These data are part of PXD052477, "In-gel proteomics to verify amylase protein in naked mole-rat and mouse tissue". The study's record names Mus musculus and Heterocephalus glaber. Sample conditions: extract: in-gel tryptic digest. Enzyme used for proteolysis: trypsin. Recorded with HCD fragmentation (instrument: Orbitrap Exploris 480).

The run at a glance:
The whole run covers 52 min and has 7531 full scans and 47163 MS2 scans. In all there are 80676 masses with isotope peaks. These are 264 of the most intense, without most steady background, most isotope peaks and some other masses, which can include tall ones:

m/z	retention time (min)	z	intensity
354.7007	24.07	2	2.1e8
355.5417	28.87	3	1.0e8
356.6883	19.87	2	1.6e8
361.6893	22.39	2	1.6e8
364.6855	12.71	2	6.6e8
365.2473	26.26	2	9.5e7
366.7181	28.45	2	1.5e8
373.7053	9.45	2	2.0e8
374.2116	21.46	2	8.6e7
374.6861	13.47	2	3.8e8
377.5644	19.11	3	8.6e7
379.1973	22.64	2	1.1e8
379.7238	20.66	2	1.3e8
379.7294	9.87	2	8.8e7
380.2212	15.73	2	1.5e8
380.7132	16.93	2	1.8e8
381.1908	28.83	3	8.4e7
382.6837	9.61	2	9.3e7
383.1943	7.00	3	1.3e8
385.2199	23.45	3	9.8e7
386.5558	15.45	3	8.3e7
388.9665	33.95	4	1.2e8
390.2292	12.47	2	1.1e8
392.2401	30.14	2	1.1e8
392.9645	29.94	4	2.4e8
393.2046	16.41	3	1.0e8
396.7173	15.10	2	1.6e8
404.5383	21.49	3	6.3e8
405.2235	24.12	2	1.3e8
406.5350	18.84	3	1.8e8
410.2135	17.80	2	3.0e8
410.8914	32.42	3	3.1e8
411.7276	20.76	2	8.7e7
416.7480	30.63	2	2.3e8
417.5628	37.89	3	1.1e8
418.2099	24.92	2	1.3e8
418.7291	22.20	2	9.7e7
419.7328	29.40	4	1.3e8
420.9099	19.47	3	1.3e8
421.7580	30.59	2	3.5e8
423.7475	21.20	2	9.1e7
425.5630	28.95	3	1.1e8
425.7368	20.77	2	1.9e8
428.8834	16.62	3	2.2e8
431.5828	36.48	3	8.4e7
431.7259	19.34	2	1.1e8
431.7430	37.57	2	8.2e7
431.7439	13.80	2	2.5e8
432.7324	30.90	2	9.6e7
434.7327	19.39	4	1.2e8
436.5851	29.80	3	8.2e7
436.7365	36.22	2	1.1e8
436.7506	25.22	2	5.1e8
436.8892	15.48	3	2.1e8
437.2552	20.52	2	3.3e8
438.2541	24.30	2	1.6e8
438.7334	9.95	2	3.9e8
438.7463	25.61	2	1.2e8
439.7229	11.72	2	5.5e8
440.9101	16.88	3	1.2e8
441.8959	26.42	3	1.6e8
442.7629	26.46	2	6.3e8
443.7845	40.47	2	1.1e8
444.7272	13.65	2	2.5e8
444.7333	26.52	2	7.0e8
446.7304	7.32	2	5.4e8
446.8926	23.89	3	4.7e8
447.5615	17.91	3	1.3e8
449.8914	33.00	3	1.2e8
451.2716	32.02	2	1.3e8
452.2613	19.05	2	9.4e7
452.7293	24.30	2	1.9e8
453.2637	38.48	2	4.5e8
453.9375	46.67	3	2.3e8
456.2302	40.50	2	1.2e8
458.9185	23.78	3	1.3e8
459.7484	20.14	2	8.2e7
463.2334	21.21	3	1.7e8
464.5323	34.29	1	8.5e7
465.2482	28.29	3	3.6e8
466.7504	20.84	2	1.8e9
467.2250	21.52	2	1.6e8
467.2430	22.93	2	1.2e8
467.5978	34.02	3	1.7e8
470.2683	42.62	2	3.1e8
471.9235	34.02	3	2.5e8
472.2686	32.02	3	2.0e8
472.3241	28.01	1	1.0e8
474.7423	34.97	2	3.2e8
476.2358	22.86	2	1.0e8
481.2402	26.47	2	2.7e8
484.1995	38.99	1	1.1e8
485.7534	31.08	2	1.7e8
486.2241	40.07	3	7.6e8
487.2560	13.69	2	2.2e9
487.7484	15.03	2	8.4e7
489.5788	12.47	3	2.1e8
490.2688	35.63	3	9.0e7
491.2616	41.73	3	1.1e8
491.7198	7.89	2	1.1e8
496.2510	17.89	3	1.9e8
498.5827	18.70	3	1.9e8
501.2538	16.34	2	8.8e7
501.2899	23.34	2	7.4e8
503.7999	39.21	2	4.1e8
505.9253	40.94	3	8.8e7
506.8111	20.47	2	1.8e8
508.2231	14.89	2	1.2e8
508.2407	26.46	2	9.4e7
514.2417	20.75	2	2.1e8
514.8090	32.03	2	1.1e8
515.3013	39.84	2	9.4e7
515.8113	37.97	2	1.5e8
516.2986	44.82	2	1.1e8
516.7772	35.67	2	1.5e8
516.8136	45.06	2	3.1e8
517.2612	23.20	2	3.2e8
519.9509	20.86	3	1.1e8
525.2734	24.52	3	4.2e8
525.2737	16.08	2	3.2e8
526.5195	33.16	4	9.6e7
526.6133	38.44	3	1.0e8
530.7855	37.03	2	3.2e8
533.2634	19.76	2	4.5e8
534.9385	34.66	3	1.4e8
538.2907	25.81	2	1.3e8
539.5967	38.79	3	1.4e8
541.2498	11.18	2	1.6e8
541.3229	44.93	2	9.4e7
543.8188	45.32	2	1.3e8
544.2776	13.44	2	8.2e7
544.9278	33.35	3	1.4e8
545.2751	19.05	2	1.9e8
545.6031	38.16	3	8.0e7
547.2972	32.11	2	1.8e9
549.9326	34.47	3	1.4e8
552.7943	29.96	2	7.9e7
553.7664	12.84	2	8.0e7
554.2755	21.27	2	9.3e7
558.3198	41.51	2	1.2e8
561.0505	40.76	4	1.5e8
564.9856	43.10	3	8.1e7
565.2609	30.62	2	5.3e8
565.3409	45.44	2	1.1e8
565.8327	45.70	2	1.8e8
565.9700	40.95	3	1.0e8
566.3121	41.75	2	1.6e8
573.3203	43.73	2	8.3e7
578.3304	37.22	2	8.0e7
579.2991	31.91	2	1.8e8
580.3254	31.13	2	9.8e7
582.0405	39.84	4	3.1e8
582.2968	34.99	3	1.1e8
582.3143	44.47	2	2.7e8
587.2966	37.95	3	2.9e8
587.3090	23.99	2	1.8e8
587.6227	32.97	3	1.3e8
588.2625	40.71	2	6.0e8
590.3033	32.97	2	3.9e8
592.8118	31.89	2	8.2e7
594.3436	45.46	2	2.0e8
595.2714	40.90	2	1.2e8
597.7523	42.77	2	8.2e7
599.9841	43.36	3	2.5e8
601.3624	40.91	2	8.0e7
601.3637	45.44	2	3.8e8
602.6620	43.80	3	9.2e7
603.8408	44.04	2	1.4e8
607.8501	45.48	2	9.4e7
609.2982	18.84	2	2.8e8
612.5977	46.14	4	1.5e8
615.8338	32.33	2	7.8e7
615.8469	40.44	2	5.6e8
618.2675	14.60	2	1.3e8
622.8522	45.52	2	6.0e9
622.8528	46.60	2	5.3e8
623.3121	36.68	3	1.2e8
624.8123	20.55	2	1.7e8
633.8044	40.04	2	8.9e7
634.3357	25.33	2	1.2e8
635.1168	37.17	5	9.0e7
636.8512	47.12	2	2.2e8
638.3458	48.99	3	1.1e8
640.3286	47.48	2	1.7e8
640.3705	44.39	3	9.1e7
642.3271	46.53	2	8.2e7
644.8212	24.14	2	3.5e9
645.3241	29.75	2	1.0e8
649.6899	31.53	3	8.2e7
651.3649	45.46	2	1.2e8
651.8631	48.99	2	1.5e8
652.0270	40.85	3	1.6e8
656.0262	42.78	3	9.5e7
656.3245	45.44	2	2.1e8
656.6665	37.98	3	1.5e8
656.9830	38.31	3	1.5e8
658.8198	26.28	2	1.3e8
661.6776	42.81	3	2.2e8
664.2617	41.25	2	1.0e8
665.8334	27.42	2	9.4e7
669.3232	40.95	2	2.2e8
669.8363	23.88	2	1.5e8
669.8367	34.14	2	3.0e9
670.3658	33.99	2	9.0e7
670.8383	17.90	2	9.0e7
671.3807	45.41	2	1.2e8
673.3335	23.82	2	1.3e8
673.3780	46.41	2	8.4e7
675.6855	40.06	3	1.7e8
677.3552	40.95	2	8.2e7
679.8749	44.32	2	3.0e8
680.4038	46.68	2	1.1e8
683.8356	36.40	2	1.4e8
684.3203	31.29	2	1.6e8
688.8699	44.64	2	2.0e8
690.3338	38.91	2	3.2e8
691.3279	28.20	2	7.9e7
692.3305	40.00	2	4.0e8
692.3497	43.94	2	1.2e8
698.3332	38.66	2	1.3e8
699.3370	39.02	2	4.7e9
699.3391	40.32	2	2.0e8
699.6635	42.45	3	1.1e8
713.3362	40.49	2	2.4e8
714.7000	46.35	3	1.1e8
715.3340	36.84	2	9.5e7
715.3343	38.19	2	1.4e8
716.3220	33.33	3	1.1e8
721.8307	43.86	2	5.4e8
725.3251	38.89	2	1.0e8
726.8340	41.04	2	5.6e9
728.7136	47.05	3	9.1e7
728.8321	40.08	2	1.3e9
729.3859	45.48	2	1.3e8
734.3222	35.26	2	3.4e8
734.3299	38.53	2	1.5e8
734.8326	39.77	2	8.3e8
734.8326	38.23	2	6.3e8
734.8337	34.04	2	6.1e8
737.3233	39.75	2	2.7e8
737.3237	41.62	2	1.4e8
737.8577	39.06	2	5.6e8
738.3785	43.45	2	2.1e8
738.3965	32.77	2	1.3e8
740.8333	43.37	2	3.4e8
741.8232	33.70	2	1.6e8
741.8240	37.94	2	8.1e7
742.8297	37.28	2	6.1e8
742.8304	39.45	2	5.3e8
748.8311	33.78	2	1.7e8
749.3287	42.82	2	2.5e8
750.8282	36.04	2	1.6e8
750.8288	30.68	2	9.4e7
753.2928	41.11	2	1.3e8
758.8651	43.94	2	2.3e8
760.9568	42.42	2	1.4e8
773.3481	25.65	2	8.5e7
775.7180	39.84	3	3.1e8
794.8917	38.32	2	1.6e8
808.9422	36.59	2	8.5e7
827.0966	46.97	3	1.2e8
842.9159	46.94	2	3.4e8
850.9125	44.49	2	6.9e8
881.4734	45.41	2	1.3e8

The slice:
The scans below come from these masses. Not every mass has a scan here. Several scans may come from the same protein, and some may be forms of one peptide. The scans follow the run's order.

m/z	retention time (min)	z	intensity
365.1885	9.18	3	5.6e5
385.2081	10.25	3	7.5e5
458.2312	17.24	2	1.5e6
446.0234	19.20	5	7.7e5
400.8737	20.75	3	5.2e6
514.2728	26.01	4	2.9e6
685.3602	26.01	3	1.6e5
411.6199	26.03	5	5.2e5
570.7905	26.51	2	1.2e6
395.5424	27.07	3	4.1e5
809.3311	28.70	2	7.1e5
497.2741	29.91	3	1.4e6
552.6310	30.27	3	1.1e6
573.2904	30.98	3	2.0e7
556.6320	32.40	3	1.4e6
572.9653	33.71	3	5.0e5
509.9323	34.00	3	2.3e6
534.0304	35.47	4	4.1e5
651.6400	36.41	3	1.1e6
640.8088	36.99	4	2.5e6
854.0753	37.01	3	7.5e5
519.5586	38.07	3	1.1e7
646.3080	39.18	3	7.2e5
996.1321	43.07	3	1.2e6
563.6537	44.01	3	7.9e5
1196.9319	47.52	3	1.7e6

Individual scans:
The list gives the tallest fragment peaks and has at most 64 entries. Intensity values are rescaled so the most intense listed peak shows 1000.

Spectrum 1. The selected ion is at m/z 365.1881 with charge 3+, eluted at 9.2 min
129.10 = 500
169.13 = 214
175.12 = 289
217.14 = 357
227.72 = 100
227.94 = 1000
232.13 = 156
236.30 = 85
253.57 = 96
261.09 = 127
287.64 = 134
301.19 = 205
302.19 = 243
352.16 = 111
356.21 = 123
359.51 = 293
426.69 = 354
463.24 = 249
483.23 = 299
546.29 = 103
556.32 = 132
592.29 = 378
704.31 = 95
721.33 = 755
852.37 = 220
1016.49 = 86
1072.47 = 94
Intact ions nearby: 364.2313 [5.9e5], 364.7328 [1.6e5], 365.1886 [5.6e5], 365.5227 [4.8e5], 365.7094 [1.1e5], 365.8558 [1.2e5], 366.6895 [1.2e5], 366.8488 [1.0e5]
Peak assignments: 175.12 = y1 +R, 463.24 = y3 +C[Carbamidomethyl]K, 232.13 = y3^2+, 592.29 = y4 +E, 721.33 = y5 +E, 852.37 = y6 +M, 426.69 = y6^2+, 483.23 = y7^2+ +L, 287.64 = y4-H2O^2+, 704.31 = y5-NH3, 352.16 = y5-H2O^2+, 359.51 = p-NH3^3+, 261.09 = internal ME
Likeliest peptide: KLMEEC[Carbamidomethyl]KR
Probability correct: 0.99
From: Vesicle-associated membrane protein-associated protein A (Vapa, A0AAX6PKN2, Heterocephalus glaber)

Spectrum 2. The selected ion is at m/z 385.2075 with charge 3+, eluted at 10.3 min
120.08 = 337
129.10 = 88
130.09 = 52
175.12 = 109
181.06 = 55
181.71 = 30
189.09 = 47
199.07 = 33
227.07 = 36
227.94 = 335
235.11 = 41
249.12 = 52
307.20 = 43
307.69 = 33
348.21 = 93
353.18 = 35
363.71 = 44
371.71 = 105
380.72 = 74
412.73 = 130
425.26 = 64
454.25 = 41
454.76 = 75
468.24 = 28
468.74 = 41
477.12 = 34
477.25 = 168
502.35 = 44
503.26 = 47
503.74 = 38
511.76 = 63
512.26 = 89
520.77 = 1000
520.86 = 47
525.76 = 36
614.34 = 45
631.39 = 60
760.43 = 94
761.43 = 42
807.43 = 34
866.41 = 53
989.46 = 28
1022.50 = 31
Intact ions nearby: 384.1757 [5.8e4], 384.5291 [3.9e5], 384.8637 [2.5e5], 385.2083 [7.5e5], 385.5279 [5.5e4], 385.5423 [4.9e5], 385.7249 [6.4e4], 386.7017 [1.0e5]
Peak assignments: 175.12 = y1 +R, 425.26 = y3 +HL, 348.21 = y5^2+ +NR, 412.73 = y6^2+ +E, 477.25 = y7^2+ +E, 520.77 = y8^2+ +S, 866.41 = b7, 807.43 = y6-NH3, 468.24 = y7-H2O^2+, 468.74 = y7-NH3^2+, 1022.50 = y8-H2O, 511.76 = y8-H2O^2+
Likeliest peptide: LSEENRHLR
Probability correct: 0.99
From: Vesicle-associated membrane protein-associated protein A (Vapa, A0AAX6PKN2, Heterocephalus glaber)

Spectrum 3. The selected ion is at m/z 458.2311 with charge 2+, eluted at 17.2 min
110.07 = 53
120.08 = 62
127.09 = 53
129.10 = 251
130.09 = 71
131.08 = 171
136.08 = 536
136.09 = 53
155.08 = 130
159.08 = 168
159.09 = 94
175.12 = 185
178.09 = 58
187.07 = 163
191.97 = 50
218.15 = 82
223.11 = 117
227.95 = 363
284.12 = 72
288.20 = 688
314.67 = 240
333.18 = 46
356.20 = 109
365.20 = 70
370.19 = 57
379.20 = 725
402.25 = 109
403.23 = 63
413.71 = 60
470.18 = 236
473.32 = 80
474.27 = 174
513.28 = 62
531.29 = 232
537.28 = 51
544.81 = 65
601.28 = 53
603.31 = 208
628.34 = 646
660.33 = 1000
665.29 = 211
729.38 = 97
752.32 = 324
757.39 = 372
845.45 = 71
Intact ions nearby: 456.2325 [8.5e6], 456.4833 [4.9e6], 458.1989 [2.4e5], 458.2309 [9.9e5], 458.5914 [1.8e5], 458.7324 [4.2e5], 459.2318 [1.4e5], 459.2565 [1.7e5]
Peak assignments: 175.12 = y1 +R, 288.20 = y2 +L, 403.23 = y3 +D, 474.27 = y4 +A, 603.31 = y5 +E, 660.33 = y6 +G, 757.39 = y7 +P, 379.20 = y7^2+, 159.08 = b2 +AS, 370.19 = y7-H2O^2+, 413.71 = y8-H2O^2+, 131.08 = a2, 127.09 = internal PG-CO, 155.08 = internal PG, 187.07 = internal GE
Likeliest peptide: ASPGEADLR
Probability correct: 0.99
From: FAS-associated death domain protein (Fadd, G5BSS5, Heterocephalus glaber)

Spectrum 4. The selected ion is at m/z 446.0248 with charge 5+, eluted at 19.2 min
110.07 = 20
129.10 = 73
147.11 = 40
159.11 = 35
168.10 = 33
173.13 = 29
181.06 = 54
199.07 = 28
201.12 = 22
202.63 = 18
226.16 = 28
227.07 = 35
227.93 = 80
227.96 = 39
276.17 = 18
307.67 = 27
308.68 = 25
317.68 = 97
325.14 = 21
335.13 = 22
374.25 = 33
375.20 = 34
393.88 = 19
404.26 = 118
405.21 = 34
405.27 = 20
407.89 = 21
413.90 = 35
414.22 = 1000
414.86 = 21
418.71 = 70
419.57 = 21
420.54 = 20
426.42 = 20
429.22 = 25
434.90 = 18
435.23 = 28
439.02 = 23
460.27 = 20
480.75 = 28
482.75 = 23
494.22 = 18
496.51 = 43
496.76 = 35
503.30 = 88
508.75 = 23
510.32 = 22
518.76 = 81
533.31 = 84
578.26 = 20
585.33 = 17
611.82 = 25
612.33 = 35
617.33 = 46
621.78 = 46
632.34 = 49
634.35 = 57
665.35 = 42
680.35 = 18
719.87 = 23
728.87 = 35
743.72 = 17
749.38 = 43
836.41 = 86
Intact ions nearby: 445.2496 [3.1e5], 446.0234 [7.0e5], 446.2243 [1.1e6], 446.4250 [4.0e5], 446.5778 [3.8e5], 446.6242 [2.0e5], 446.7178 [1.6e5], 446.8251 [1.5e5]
Peak assignments: 147.11 = y1 +K, 404.26 = y3 +TR, 202.63 = y3^2+, 533.31 = y4 +E, 634.35 = y5 +T, 317.68 = y5^2+, 749.38 = y6 +D, 375.20 = y6^2+, 836.41 = y7 +S, 418.71 = y7^2+, 518.76 = y9^2+ +SL, 611.82 = y11^2+ +SV, 680.35 = y12^2+ +H, 728.87 = y13^2+ +P, 129.10 = y1-H2O, 617.33 = y5-NH3, 308.68 = y5-H2O^2+, 719.87 = y13-H2O^2+, 227.07 = b2-NH3, 494.22 = b9-NH3^2+, 460.27 = internal PKPH, 110.07 = H immonium
Likeliest peptide: QDGPM[Oxidation]PKPHSVSLSDTETRK
Probability correct: 0.99
From: Vesicle-associated membrane protein-associated protein A (Vapa, A0AAX6PKN2, Heterocephalus glaber)

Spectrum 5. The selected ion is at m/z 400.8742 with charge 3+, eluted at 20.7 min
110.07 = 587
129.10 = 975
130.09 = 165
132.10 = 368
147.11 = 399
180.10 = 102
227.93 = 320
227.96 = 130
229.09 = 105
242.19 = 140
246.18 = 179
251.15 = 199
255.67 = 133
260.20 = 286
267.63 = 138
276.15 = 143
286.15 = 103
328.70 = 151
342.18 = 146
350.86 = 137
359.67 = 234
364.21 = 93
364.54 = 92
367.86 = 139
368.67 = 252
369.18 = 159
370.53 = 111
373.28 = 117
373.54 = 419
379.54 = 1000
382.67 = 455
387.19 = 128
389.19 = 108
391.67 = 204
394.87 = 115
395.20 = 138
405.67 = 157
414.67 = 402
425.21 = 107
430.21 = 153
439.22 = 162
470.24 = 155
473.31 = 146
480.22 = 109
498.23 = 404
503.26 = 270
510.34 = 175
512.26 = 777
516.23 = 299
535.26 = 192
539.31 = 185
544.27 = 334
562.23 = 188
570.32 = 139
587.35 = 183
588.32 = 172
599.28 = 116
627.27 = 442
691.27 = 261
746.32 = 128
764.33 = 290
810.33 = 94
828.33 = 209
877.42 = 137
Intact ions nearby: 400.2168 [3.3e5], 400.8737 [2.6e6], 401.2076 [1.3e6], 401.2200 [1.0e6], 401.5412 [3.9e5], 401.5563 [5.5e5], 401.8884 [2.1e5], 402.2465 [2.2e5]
Peak assignments: 132.10 = y1 +L, 260.20 = y2 +K, 373.28 = y3 +L, 510.34 = y4 +H, 255.67 = y4^2+, 286.15 = b2 +ER, 562.23 = b4 +M[Oxidation]E, 691.27 = b5 +E, 828.33 = b6 +H, 414.67 = b6^2+, 535.26 = b8^2+ +LK, 242.19 = y2-H2O, 498.23 = b4-CH4SO, 627.27 = b5-CH4SO, 764.33 = b6-CH4SO, 810.33 = b6-H2O, 405.67 = b6-H2O^2+, 877.42 = b7-CH4SO, 379.54 = p-CH4SO^3+, 394.87 = p-H2O^3+, 395.20 = p-NH3^3+, 110.07 = H immonium
Likeliest peptide: ERM[Oxidation]EEHLKL
Probability correct: 0.99
From: Medium-chain acyl-CoA ligase ACSF2, mitochondrial (Acsf2, A0AAX6PVR7, Heterocephalus glaber)

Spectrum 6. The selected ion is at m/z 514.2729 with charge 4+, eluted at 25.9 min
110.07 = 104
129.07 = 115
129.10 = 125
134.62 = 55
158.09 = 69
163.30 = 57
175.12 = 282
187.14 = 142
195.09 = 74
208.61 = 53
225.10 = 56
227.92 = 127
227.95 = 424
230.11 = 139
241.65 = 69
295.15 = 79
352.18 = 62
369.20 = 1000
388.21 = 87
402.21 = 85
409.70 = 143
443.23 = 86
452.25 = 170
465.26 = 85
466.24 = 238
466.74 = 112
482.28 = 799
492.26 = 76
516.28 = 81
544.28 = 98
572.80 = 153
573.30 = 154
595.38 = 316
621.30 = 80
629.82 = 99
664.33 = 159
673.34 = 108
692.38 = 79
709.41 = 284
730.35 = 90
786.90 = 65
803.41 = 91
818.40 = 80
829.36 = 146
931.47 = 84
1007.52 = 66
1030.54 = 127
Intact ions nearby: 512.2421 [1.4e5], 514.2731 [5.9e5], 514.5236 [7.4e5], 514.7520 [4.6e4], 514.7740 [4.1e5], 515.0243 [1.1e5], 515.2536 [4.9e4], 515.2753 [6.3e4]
Peak assignments: 175.12 = y1 +R, 369.20 = y3 +GH, 482.28 = y4 +I, 241.65 = y4^2+, 595.38 = y5 +L, 709.41 = y6 +N, 129.07 = b2 +GA, 230.11 = b3 +T, 818.40 = b8, 409.70 = b8^2+, 931.47 = b9 +I, 466.24 = b9^2+, 1030.54 = b10 +V, 572.80 = b11^2+ +N, 629.82 = b12^2+ +N, 673.34 = b13^2+ +S, 730.35 = b14^2+ +N, 786.90 = b15^2+ +L, 158.09 = y1-NH3, 295.15 = y2-NH3, 465.26 = y4-NH3, 692.38 = y6-NH3, 664.33 = b13-H2O^2+, 195.09 = internal GH, 225.10 = internal SH, 110.07 = H immonium, 573.30 = b11^2+ iso1
Likeliest peptide: GATLSHHNIVNNSNLIGHR
Probability correct: 0.99
From: Medium-chain acyl-CoA ligase ACSF2, mitochondrial (Acsf2, A0AAX6PVR7, Heterocephalus glaber)

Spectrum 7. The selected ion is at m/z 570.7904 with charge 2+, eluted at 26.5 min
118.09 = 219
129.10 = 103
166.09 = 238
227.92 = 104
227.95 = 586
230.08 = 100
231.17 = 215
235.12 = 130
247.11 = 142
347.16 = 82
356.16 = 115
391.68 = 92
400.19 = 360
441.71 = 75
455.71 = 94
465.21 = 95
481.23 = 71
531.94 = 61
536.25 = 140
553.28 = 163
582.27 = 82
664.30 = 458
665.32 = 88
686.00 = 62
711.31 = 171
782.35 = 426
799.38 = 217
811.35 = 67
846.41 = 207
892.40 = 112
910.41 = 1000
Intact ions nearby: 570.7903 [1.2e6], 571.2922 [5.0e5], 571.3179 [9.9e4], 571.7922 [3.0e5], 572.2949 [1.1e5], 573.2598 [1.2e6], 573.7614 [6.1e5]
Peak assignments: 118.09 = y1 +V, 231.17 = y2 +I, 247.11 = b2 +VM[Oxidation], 481.23 = b4 +PH, 582.27 = b5 +T, 711.31 = b6 +E, 356.16 = b6^2+, 782.35 = b7 +A, 391.68 = b7^2+, 910.41 = b8 +Q, 455.71 = b8^2+, 347.16 = b6-H2O^2+, 846.41 = b8-CH4SO, 892.40 = b8-H2O, 235.12 = internal PH, 465.21 = internal PHTE, 536.25 = internal PHTEA, 664.30 = internal PHTEAQ
Likeliest peptide: VM[Oxidation]PHTEAQIV
Probability correct: 0.99
From: Medium-chain acyl-CoA ligase ACSF2, mitochondrial (Acsf2, A0AAX6PVR7, Heterocephalus glaber)

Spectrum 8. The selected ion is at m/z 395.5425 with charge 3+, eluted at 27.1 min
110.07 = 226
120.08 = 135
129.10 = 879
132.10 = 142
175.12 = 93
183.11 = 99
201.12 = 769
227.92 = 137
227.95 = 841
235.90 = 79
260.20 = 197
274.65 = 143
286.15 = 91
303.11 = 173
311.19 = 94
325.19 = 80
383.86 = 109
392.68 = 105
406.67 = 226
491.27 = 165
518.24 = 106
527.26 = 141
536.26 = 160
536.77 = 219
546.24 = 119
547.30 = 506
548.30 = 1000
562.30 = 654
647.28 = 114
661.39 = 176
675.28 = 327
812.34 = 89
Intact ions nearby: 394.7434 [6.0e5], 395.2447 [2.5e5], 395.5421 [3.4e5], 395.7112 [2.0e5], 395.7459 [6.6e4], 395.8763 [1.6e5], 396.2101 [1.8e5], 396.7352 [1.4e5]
Against scan 5, this peptide measures about 16.00 Da lighter. Shared peaks include scan 5's b2, y1 and y2. Shifted by that mass, divided by the ion's charge: that scan's b4 to 546.24, b5 to 675.28, b6 to 812.34, b6^2+ to 406.67, b8^2+ to 527.26.
Peak assignments: 132.10 = y1 +L, 260.20 = y2 +K, 286.15 = b2 +ER, 546.24 = b4 +ME, 675.28 = b5 +E, 812.34 = b6 +H, 406.67 = b6^2+, 527.26 = b8^2+ +LK, 311.19 = y5-H2O^2+, 518.24 = a4, 647.28 = a5, 110.07 = H immonium
Likeliest peptide: ERMEEHLKL
Probability correct: 0.99
From: Medium-chain acyl-CoA ligase ACSF2, mitochondrial (Acsf2, A0AAX6PVR7, Heterocephalus glaber)

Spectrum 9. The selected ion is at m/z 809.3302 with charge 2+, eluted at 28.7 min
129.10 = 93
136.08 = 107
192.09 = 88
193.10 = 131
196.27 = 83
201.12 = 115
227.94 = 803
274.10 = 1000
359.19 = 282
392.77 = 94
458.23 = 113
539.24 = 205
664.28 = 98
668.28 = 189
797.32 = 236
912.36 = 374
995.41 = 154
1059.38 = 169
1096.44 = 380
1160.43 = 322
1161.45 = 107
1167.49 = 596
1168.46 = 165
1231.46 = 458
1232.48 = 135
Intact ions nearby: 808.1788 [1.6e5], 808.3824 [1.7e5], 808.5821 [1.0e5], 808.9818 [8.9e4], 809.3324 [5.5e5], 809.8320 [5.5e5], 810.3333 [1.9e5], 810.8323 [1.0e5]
Peak assignments: 539.24 = y4, 668.28 = y5 +E, 797.32 = y6 +E, 912.36 = y7 +D, 1059.38 = y8 +M[Oxidation], 1160.43 = y9 +T, 1231.46 = y10 +A, 274.10 = b3 +TGD, 458.23 = b5 +IA, 1096.44 = y9-CH4SO
Likeliest peptide: TGDIATM[Oxidation]DEEGFC[Carbamidomethyl]R
Probability correct: 0.99
From: Medium-chain acyl-CoA ligase ACSF2, mitochondrial (Acsf2, A0AAX6PVR7, Heterocephalus glaber)

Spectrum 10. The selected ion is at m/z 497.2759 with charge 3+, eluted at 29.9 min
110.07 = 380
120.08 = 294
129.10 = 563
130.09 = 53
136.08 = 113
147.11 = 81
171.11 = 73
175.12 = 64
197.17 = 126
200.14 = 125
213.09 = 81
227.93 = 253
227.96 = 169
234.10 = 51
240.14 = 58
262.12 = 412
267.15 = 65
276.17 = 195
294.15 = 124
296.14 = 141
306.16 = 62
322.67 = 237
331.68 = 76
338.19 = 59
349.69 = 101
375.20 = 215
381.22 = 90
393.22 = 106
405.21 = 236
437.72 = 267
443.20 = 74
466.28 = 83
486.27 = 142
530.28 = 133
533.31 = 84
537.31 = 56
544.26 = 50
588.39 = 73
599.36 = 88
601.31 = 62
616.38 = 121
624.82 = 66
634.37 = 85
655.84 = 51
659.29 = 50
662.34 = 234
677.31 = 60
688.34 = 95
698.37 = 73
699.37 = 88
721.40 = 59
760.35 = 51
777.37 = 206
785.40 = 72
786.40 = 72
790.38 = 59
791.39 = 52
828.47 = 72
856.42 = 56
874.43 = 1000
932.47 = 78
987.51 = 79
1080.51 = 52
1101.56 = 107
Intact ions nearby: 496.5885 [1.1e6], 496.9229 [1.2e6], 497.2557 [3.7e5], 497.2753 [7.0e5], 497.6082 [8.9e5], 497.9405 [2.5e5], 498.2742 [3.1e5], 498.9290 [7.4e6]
Peak assignments: 175.12 = y1 +R, 276.17 = y2 +T, 405.21 = y3 +E, 533.31 = y4 +K, 267.15 = y4^2+, 662.34 = y5 +E, 331.68 = y5^2+, 777.37 = y6 +D, 874.43 = y7 +P, 437.72 = y7^2+, 987.51 = y8 +I, 1101.56 = y9 +N, 624.82 = y10^2+ +F, 616.38 = b5, 828.47 = b7 +PD, 322.67 = y5-H2O^2+, 760.35 = y6-NH3, 856.42 = y7-H2O, 486.27 = b4-NH3, 599.36 = b5-NH3, 588.39 = a5, 213.09 = internal PD, 262.12 = internal FN, 375.20 = internal IFN, 120.08 = F immonium
Likeliest peptide: KIFNIPDEKETR
Probability correct: 0.90
From: Ubiquitin carboxyl-terminal hydrolase (USP15, A0A0P6J672, Heterocephalus glaber)

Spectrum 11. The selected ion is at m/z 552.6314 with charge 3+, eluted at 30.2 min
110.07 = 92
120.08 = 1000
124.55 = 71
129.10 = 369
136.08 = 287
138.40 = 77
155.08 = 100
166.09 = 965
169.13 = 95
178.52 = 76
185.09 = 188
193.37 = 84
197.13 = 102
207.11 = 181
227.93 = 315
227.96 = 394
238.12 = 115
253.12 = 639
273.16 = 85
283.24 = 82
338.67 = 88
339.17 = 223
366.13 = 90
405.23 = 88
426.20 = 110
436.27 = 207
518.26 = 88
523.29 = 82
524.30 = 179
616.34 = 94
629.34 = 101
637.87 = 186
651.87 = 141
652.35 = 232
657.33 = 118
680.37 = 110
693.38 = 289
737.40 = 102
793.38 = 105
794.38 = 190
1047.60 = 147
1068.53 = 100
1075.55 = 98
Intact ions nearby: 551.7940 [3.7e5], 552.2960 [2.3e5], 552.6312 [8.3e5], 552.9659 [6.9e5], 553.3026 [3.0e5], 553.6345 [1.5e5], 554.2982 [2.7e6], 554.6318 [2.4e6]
Peak assignments: 166.09 = y1 +F, 253.12 = y2 +S, 436.27 = b4, 523.29 = b5 +S, 1047.60 = b10, 524.30 = b10^2+, 616.34 = b12^2+ +PS, 651.87 = b13^2+ +A, 693.38 = b14-H2O^2+, 737.40 = b15-NH3^2+, 155.08 = internal PG, 185.09 = internal PS, 110.07 = H immonium, 120.08 = F immonium
Likeliest peptide: KVAHSEKPGLPSATSF
Probability correct: 0.90
From: Vesicle-associated membrane protein-associated protein A (Vapa, A0AAX6PKN2, Heterocephalus glaber)

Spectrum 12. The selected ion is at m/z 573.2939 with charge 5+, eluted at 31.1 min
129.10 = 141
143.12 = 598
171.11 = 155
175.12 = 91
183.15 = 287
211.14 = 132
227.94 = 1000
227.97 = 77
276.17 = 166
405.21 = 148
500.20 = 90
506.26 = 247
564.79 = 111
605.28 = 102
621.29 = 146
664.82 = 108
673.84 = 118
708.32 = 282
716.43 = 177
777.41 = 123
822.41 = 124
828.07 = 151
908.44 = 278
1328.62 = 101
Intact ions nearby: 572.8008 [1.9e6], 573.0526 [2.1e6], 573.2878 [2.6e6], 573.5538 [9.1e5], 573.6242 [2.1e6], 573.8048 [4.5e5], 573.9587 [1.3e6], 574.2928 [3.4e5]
Peak assignments: 175.12 = y1 +R, 276.17 = y2 +T, 405.21 = y3 +E, 506.26 = y4 +T, 621.29 = y5 +D, 708.32 = y6 +S, 908.44 = y8 +SL, 1328.62 = y12, 664.82 = y12^2+, 777.41 = y14^2+ +PK, 828.07 = y23^3+, 171.11 = b2 +AV, 143.12 = a2, 183.15 = internal PL-CO, 211.14 = internal PL
Likeliest peptide: AVPLNASKQDGPMPKPHSVSLSDTETR
Probability correct: 0.90
From: Vesicle-associated membrane protein-associated protein A (Vapa, A0AAX6PKN2, Heterocephalus glaber)

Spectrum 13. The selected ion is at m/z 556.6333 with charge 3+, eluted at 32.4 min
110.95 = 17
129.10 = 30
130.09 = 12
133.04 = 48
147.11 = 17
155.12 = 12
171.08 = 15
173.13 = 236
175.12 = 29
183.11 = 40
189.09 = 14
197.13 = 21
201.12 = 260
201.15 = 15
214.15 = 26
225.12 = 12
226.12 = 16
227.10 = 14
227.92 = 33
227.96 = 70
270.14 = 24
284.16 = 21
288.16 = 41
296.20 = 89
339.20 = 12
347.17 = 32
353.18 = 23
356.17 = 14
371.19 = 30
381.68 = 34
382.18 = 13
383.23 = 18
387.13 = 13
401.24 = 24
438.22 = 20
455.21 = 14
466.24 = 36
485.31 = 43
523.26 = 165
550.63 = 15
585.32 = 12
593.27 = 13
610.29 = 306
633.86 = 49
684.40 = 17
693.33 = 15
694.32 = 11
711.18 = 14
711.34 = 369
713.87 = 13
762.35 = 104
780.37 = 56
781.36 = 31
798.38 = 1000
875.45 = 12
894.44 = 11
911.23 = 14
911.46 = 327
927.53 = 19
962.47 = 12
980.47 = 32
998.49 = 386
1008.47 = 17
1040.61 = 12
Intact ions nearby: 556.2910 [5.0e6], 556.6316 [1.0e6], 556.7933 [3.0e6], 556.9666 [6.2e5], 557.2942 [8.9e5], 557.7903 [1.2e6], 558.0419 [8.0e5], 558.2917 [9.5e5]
Peak assignments: 147.11 = y1 +K, 485.31 = y5, 684.40 = y7 +AQ, 927.53 = y9 +DK, 1040.61 = y10 +L, 585.32 = y11^2+ +E, 633.86 = y12^2+ +P, 713.87 = y13^2+ +C[Carbamidomethyl], 129.10 = y1-H2O, 130.09 = y1-NH3, 225.12 = b2-NH3, 214.15 = a2, 550.63 = p-H2O^3+, 133.04 = C(cam) immonium
Likeliest peptide: QIC[Carbamidomethyl]PELDKAQPGALK
Probability correct: 0.90
From: Medium-chain acyl-CoA ligase ACSF2, mitochondrial (Acsf2, A0AAX6PVR7, Heterocephalus glaber)
Probably mixed in: ISISTSGGSFR/2 at m/z 556.29, with 175.12 = y1, 201.12 = b2, 401.24 = b4, 466.24 = y4, 523.26 = y5, 610.29 = y6, 711.34 = y7, 798.38 = y8, 911.46 = y9, 998.49 = y10

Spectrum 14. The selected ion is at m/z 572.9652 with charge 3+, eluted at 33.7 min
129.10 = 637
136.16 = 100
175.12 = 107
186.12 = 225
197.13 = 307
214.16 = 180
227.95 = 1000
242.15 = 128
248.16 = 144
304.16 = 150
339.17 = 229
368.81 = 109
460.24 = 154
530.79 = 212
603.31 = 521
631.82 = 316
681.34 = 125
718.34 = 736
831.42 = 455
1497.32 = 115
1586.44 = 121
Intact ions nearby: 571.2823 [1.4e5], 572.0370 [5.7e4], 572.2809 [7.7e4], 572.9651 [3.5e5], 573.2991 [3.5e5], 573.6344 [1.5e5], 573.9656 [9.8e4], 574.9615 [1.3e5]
Peak assignments: 175.12 = y1 +R, 304.16 = y2 +E, 603.31 = y5 +GIE, 718.34 = y6 +D, 831.42 = y7 +I, 530.79 = y9^2+ +TK, 631.82 = y11^2+ +SD, 681.34 = y12^2+ +V, 242.15 = b2 +QL, 339.17 = b3-NH3, 214.16 = a2
Likeliest peptide: QLNVSDTKIDGIEER
Probability correct: 0.99
From: FAS-associated death domain protein (Fadd, G5BSS5, Heterocephalus glaber)

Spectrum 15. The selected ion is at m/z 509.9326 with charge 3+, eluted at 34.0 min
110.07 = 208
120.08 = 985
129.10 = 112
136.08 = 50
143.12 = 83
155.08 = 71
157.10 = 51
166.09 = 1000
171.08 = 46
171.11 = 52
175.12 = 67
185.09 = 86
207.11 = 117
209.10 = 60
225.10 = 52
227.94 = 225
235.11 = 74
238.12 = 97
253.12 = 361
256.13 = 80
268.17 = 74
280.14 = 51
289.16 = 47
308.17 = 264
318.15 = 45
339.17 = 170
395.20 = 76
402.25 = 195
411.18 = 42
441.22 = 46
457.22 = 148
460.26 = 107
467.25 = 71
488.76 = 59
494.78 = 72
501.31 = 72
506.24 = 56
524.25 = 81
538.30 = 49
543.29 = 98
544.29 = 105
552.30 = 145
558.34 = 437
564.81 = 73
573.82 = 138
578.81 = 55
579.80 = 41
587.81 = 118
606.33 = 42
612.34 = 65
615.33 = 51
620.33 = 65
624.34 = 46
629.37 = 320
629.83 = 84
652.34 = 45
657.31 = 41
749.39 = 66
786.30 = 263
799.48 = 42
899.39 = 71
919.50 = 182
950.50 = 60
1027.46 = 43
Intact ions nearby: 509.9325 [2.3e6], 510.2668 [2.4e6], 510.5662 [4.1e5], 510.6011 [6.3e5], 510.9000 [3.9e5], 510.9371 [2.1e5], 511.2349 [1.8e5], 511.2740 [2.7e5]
Relative to scan 11, this peptide measures about 128.10 Da lighter. The peaks in common include scan 11's y1 and y2. Shifted by that mass, divided by the ion's charge: scan 11's b4 to 308.17 (b3 here), b5 to 395.20 (b4 here), b10 to 919.50 (b9 here), b10^2+ to 460.26 (b9^2+ here), b12^2+ to 552.30 (b11^2+ here).
Peak assignments: 166.09 = y1 +F, 253.12 = y2 +S, 171.11 = b2 +VA, 308.17 = b3 +H, 395.20 = b4 +S, 524.25 = b5 +E, 652.34 = b6 +K, 749.39 = b7 +P, 919.50 = b9 +GL, 460.26 = b9^2+, 552.30 = b11^2+ +PS, 587.81 = b12^2+ +A, 235.11 = y2-H2O, 506.24 = b5-H2O, 543.29 = b11-H2O^2+, 578.81 = b12-H2O^2+, 143.12 = a2, 624.34 = a6, 155.08 = internal PG, 157.10 = internal PS-CO, 185.09 = internal PS, 209.10 = internal AH, 225.10 = internal HS, 238.12 = internal PSA-H2O, 256.13 = internal PSA, 268.17 = internal PGL, 110.07 = H immonium, 120.08 = F immonium
Likeliest peptide: VAHSEKPGLPSATSF
Probability correct: 0.99
From: Vesicle-associated membrane protein-associated protein A (Vapa, A0AAX6PKN2, Heterocephalus glaber)

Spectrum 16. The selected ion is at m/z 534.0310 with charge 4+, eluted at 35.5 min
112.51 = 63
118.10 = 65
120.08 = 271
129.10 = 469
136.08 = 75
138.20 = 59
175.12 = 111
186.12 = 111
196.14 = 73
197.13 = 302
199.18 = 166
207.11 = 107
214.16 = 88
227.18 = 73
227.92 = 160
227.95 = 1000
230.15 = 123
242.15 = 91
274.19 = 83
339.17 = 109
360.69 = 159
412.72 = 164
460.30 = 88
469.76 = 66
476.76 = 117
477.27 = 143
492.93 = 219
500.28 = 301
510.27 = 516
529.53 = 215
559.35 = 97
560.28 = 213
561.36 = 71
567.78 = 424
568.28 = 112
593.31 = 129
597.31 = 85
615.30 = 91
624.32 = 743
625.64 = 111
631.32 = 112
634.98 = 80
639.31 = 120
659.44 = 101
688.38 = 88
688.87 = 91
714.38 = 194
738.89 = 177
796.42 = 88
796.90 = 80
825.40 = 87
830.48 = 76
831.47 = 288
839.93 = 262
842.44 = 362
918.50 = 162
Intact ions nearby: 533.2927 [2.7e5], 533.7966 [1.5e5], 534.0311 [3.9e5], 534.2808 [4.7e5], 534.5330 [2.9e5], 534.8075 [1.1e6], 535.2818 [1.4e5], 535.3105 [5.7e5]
Compared with scan 14, this peptide measures about 416.22 Da heavier. Shared peaks include scan 14's b2 and y1. Moved by the same mass, divided by the ion's charge: that scan's y9^2+ to 738.89 (y12^2+ here), y11^2+ to 839.93 (y14^2+ here).
Peak assignments: 175.12 = y1 +R, 360.69 = y5^2+, 510.27 = y8^2+ +GIE, 567.78 = y9^2+ +D, 624.32 = y10^2+ +I, 688.38 = y11^2+ +K, 738.89 = y12^2+ +T, 492.93 = y12^3+, 796.42 = y13^2+ +D, 839.93 = y14^2+ +S, 560.28 = y14^3+, 593.31 = y15^3+ +V, 631.32 = y16^3+ +N, 242.15 = b2 +QL, 500.28 = b9^2+, 339.17 = b3-NH3, 639.31 = b6-H2O, 214.16 = a2, 529.53 = p-H2O^4+, 230.15 = internal TK, 136.08 = Y immonium
Likeliest peptide: QLNVSDTKIDGIEERYPR
Probability correct: 0.99
From: FAS-associated death domain protein (Fadd, G5BSS5, Heterocephalus glaber)

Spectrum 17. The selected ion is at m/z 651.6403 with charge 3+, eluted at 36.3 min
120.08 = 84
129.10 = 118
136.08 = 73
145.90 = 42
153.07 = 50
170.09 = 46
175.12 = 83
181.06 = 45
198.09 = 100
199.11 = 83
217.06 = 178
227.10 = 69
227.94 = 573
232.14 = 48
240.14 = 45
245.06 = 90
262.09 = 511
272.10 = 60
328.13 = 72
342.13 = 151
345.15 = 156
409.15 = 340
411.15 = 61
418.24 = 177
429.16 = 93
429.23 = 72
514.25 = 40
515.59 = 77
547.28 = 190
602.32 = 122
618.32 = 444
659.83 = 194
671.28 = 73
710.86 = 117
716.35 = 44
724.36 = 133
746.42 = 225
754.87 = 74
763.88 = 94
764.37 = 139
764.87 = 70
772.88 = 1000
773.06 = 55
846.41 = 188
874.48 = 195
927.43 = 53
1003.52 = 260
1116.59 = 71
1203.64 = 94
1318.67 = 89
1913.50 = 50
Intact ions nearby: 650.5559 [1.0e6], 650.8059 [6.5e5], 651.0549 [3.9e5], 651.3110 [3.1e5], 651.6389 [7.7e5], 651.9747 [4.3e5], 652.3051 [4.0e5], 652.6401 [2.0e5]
Peak assignments: 175.12 = y1 +R, 232.14 = y2 +G, 418.24 = y4 +SV, 547.28 = y5 +E, 618.32 = y6 +A, 746.42 = y7 +K, 874.48 = y8 +Q, 1003.52 = y9 +E, 1116.59 = y10 +L, 1203.64 = y11 +S, 602.32 = y11^2+, 1318.67 = y12 +D, 659.83 = y12^2+, 724.36 = y13^2+ +E, 772.88 = y14^2+ +P, 515.59 = y14^3+, 846.41 = y15^2+ +F, 262.09 = b2 +M[Oxidation]N, 409.15 = b3 +F, 429.23 = y8-NH3^2+, 763.88 = y14-H2O^2+, 764.37 = y14-NH3^2+, 198.09 = b2-CH4SO, 245.06 = b2-NH3, 345.15 = b3-CH4SO, 342.13 = internal PED, 429.16 = internal PEDS, 120.08 = F immonium
Likeliest peptide: M[Oxidation]NFPEDSLEQKAESVGR
Probability correct: 0.99
From: Medium-chain acyl-CoA ligase ACSF2, mitochondrial (Acsf2, A0AAX6PVR7, Heterocephalus glaber)

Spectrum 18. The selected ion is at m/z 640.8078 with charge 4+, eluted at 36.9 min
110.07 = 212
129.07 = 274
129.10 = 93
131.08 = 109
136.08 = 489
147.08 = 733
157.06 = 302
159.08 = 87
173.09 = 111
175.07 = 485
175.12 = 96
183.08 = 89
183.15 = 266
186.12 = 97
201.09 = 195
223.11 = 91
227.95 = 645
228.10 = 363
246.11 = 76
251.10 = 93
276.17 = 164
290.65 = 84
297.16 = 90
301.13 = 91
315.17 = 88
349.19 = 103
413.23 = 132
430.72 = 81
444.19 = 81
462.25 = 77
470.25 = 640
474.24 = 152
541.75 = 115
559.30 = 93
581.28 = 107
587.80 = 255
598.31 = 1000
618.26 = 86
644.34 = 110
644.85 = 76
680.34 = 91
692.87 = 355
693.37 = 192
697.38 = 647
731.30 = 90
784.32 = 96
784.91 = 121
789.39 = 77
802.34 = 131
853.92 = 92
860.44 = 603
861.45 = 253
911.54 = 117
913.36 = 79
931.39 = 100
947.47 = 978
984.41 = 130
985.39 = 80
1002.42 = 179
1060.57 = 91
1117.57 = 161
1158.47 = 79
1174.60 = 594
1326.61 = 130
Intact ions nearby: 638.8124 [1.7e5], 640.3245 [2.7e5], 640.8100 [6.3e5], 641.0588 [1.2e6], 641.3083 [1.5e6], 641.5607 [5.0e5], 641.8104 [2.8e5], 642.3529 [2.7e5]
Peak assignments: 175.12 = y1 +R, 276.17 = y2 +T, 413.23 = y3 +H, 470.25 = y4 +G, 598.31 = y5 +Q, 697.38 = y6 +V, 349.19 = y6^2+, 860.44 = y7 +Y, 430.72 = y7^2+, 947.47 = y8 +S, 474.24 = y8^2+, 1117.57 = y10 +GL, 559.30 = y10^2+, 1174.60 = y11 +G, 587.80 = y11^2+, 644.34 = y12^2+ +I, 692.87 = y13^2+ +P, 462.25 = y13^3+, 784.91 = y15^2+ +PS, 175.07 = b2 +SS, 246.11 = b3 +A, 581.28 = y5-NH3, 290.65 = y5-H2O^2+, 157.06 = b2-H2O, 228.10 = b3-H2O, 1158.47 = b11-H2O, 147.08 = a2, 131.08 = internal SA-CO, 159.08 = internal SA, 173.09 = internal AE-CO, 183.08 = internal AE-H2O, 201.09 = internal AE, 223.11 = internal SY-CO, 251.10 = internal SY, 301.13 = internal YH, 315.17 = internal GGLS, 110.07 = H immonium, 136.08 = Y immonium
Likeliest peptide: SSAETEYHSPSPIGGLSYVQGHTR
Probability correct: 0.99
From: Medium-chain acyl-CoA ligase ACSF2, mitochondrial (Acsf2, A0AAX6PVR7, Heterocephalus glaber)

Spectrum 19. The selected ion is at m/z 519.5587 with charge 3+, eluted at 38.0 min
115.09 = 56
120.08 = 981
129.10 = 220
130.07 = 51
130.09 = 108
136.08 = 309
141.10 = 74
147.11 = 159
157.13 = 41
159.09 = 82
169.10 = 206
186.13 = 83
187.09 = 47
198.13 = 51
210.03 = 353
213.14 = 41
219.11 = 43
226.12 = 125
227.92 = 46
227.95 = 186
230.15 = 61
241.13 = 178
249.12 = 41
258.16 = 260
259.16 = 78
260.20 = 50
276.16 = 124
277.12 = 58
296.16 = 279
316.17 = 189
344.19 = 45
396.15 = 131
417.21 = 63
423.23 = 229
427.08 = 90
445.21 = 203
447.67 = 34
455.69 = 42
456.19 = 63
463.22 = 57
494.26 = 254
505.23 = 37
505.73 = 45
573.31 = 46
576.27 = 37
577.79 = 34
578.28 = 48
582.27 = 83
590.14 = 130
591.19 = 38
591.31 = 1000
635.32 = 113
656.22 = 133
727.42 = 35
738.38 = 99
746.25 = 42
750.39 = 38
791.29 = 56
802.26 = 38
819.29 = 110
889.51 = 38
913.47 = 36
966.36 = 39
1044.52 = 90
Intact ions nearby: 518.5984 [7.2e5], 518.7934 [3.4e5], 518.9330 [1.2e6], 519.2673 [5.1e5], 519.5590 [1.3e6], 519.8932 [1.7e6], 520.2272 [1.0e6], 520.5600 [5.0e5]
Peak assignments: no ion series assigned
Likeliest peptide: not identified

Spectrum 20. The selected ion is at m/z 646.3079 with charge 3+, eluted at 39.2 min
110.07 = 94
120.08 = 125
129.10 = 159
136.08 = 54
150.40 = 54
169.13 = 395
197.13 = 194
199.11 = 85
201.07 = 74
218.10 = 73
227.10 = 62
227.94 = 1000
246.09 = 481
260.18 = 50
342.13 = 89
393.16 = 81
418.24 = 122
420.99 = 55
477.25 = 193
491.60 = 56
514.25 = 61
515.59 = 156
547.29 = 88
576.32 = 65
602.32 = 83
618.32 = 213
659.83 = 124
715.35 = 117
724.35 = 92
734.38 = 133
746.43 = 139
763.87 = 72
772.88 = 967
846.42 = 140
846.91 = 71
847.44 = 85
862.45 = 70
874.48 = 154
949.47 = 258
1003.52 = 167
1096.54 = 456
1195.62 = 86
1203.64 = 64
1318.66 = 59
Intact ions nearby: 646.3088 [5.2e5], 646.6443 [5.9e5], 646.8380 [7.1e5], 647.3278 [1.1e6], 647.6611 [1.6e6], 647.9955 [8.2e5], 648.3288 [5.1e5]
Against scan 17, this peptide measures about 16.00 Da lighter. Recurring here: scan 17's y11, y11^2+, y12, y12^2+, y13^2+, y14^2+, y14^3+ and y15^2+. Moved by the same mass: that scan's b2 to 246.09, b3 to 393.16.
Peak assignments: 418.24 = y4, 547.29 = y5 +E, 618.32 = y6 +A, 746.43 = y7 +K, 874.48 = y8 +Q, 1003.52 = y9 +E, 1203.64 = y11 +SL, 602.32 = y11^2+, 1318.66 = y12 +D, 659.83 = y12^2+, 724.35 = y13^2+ +E, 772.88 = y14^2+ +P, 515.59 = y14^3+, 846.42 = y15^2+ +F, 246.09 = b2 +MN, 393.16 = b3 +F, 715.35 = y13-H2O^2+, 763.87 = y14-H2O^2+, 218.10 = a2, 199.11 = internal PE-CO, 227.10 = internal PE, 342.13 = internal PED, 120.08 = F immonium
Likeliest peptide: MNFPEDSLEQKAESVGR
Probability correct: 0.99
From: Medium-chain acyl-CoA ligase ACSF2, mitochondrial (Acsf2, A0AAX6PVR7, Heterocephalus glaber)

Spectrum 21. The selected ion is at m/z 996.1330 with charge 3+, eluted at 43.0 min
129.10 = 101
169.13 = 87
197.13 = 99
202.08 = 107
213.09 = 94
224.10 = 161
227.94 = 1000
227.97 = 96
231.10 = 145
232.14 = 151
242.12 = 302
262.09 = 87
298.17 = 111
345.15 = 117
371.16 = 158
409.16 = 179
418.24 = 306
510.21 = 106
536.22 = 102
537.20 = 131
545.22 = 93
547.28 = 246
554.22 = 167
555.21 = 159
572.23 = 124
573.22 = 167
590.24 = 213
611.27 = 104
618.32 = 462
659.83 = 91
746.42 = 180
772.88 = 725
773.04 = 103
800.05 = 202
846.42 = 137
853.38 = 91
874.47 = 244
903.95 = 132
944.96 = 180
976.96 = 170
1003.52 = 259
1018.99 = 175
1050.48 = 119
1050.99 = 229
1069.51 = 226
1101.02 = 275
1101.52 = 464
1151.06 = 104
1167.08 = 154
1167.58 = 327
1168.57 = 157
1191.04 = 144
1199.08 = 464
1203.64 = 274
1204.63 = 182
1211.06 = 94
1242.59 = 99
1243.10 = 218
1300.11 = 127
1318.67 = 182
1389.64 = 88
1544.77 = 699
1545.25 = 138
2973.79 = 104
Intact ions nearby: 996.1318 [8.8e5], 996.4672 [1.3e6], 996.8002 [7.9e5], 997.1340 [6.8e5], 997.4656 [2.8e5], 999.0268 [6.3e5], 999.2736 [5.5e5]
Against scan 17, the neutral mass is about 1033.48 Da heavier. The peaks in common include that scan's y7, y8, y9, y11, y12, y12^2+, y14^2+ and y15^2+.
Peak assignments: 232.14 = y2 +GR, 418.24 = y4 +SV, 547.28 = y5 +E, 618.32 = y6 +A, 746.42 = y7 +K, 874.47 = y8 +Q, 1003.52 = y9 +E, 1203.64 = y11 +SL, 1318.67 = y12 +D, 659.83 = y12^2+, 1544.77 = y14 +PE, 772.88 = y14^2+, 846.42 = y15^2+ +F, 976.96 = y17^2+ +M[Oxidation]N, 1050.48 = y18^2+ +F, 1101.02 = y19^2+ +T, 1199.08 = y21^2+ +PV, 1242.59 = y22^2+ +S, 590.24 = b6, 944.96 = y17-CH4SO^2+, 1167.08 = y21-CH4SO^2+, 242.12 = b3-H2O, 371.16 = b4-H2O, 572.23 = b6-H2O, 573.22 = b6-NH3, 169.13 = internal PV-CO, 197.13 = internal PV, 202.08 = internal NS, 213.09 = internal TE-H2O, 231.10 = internal TE, 262.09 = internal M[Oxidation]N, 409.16 = internal FM[Oxidation]N, 510.21 = internal TFM[Oxidation]N, 1050.99 = y18^2+ iso1, 1101.52 = y19^2+ iso1, 1167.58 = y21-CH4SO^2+ iso1, 1243.10 = y22^2+ iso1
Likeliest peptide: GTTENSPVTFM[Oxidation]NFPEDSLEQKAESVGR
Probability correct: 0.99
From: Medium-chain acyl-CoA ligase ACSF2, mitochondrial (Acsf2, A0AAX6PVR7, Heterocephalus glaber)

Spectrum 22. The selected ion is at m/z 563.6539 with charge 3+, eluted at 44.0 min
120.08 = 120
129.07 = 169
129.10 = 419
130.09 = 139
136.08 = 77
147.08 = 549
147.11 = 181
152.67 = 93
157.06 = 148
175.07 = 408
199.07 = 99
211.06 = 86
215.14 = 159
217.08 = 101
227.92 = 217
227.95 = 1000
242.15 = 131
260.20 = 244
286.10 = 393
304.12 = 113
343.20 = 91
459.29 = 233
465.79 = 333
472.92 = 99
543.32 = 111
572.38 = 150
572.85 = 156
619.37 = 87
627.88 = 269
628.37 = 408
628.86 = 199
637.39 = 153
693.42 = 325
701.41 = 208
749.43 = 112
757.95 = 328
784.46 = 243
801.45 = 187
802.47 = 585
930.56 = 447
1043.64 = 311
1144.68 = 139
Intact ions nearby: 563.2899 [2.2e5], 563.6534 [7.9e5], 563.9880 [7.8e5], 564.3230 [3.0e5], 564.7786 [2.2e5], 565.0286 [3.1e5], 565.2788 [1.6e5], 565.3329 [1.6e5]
Peak assignments: 147.11 = y1 +K, 260.20 = y2 +I, 459.29 = y4 +AQ, 572.38 = y5 +L, 701.41 = y6 +E, 802.47 = y7 +T, 930.56 = y8 +K, 465.79 = y8^2+, 1043.64 = y9 +I, 1144.68 = y10 +T, 572.85 = y10^2+, 693.42 = y12^2+ +LQ, 757.95 = y13^2+ +E, 801.45 = y14^2+ +S, 175.07 = b2 +SS, 304.12 = b3 +E, 129.10 = y1-H2O, 130.09 = y1-NH3, 784.46 = y7-H2O, 627.88 = y11-H2O^2+, 628.37 = y11-NH3^2+, 749.43 = y13-NH3^2+, 157.06 = b2-H2O, 286.10 = b3-H2O, 147.08 = a2, 199.07 = internal SE-H2O, 215.14 = internal TI, 217.08 = internal SE, 242.15 = internal LQ, 343.20 = internal LQT
Likeliest peptide: SSELQTIKTELAQIK
Probability correct: 0.99
From: RNA-binding protein Raly (GW7_12296, G5BPU0, Heterocephalus glaber)

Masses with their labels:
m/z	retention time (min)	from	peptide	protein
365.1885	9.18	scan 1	KLMEEC[Carbamidomethyl]KR	Vapa
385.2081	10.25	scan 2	LSEENRHLR	Vapa
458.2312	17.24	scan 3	ASPGEADLR	Fadd
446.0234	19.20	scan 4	QDGPM[Oxidation]PKPHSVSLSDTETRK	Vapa
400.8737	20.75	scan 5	ERM[Oxidation]EEHLKL	Acsf2
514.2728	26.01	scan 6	GATLSHHNIVNNSNLIGHR	Acsf2
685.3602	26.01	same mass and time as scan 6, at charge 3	GATLSHHNIVNNSNLIGHR	Acsf2
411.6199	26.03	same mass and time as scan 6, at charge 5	GATLSHHNIVNNSNLIGHR	Acsf2
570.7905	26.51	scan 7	VM[Oxidation]PHTEAQIV	Acsf2
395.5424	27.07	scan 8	ERMEEHLKL	Acsf2
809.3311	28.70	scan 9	TGDIATM[Oxidation]DEEGFC[Carbamidomethyl]R	Acsf2
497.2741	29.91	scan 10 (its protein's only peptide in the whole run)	KIFNIPDEKETR	USP15 (rests on one peptide)
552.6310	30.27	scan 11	KVAHSEKPGLPSATSF	Vapa
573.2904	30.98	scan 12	AVPLNASKQDGPMPKPHSVSLSDTETR	Vapa
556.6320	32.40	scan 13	QIC[Carbamidomethyl]PELDKAQPGALK	Acsf2
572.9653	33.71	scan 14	QLNVSDTKIDGIEER	Fadd
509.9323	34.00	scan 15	VAHSEKPGLPSATSF	Vapa
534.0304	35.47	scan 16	QLNVSDTKIDGIEERYPR	Fadd
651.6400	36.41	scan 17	M[Oxidation]NFPEDSLEQKAESVGR	Acsf2
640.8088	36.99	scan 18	SSAETEYHSPSPIGGLSYVQGHTR	Acsf2
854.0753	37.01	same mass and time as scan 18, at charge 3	SSAETEYHSPSPIGGLSYVQGHTR	Acsf2
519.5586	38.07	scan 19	no label	-
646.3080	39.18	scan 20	MNFPEDSLEQKAESVGR	Acsf2
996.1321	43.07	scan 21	GTTENSPVTFM[Oxidation]NFPEDSLEQKAESVGR	Acsf2
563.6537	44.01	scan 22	SSELQTIKTELAQIK	RNA-binding protein Raly (G5BPU0)
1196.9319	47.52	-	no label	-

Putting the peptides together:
- Scans 1, 2, 4, 11, 12 and 15: 6 peptides of Vesicle-associated membrane protein-associated protein A (Vapa, A0AAX6PKN2, Heterocephalus glaber). These scans cover residues 147-181, 189-197 and 205-220 of its 249 residues.
- Scans 3, 14 and 16: 3 peptides of FAS-associated death domain protein (Fadd, G5BSS5, Heterocephalus glaber). These scans cover residues 90-98 and 118-135 of its 197 residues.
- Scans 5, 6, 7, 8, 9, 13, 17, 18, 20 and 21: 8 peptides of Medium-chain acyl-CoA ligase ACSF2, mitochondrial (Acsf2, A0AAX6PVR7, Heterocephalus glaber). These scans cover residues 43-66, 192-206, 272-290, 409-445, 491-504 and 607-615 of its 615 residues.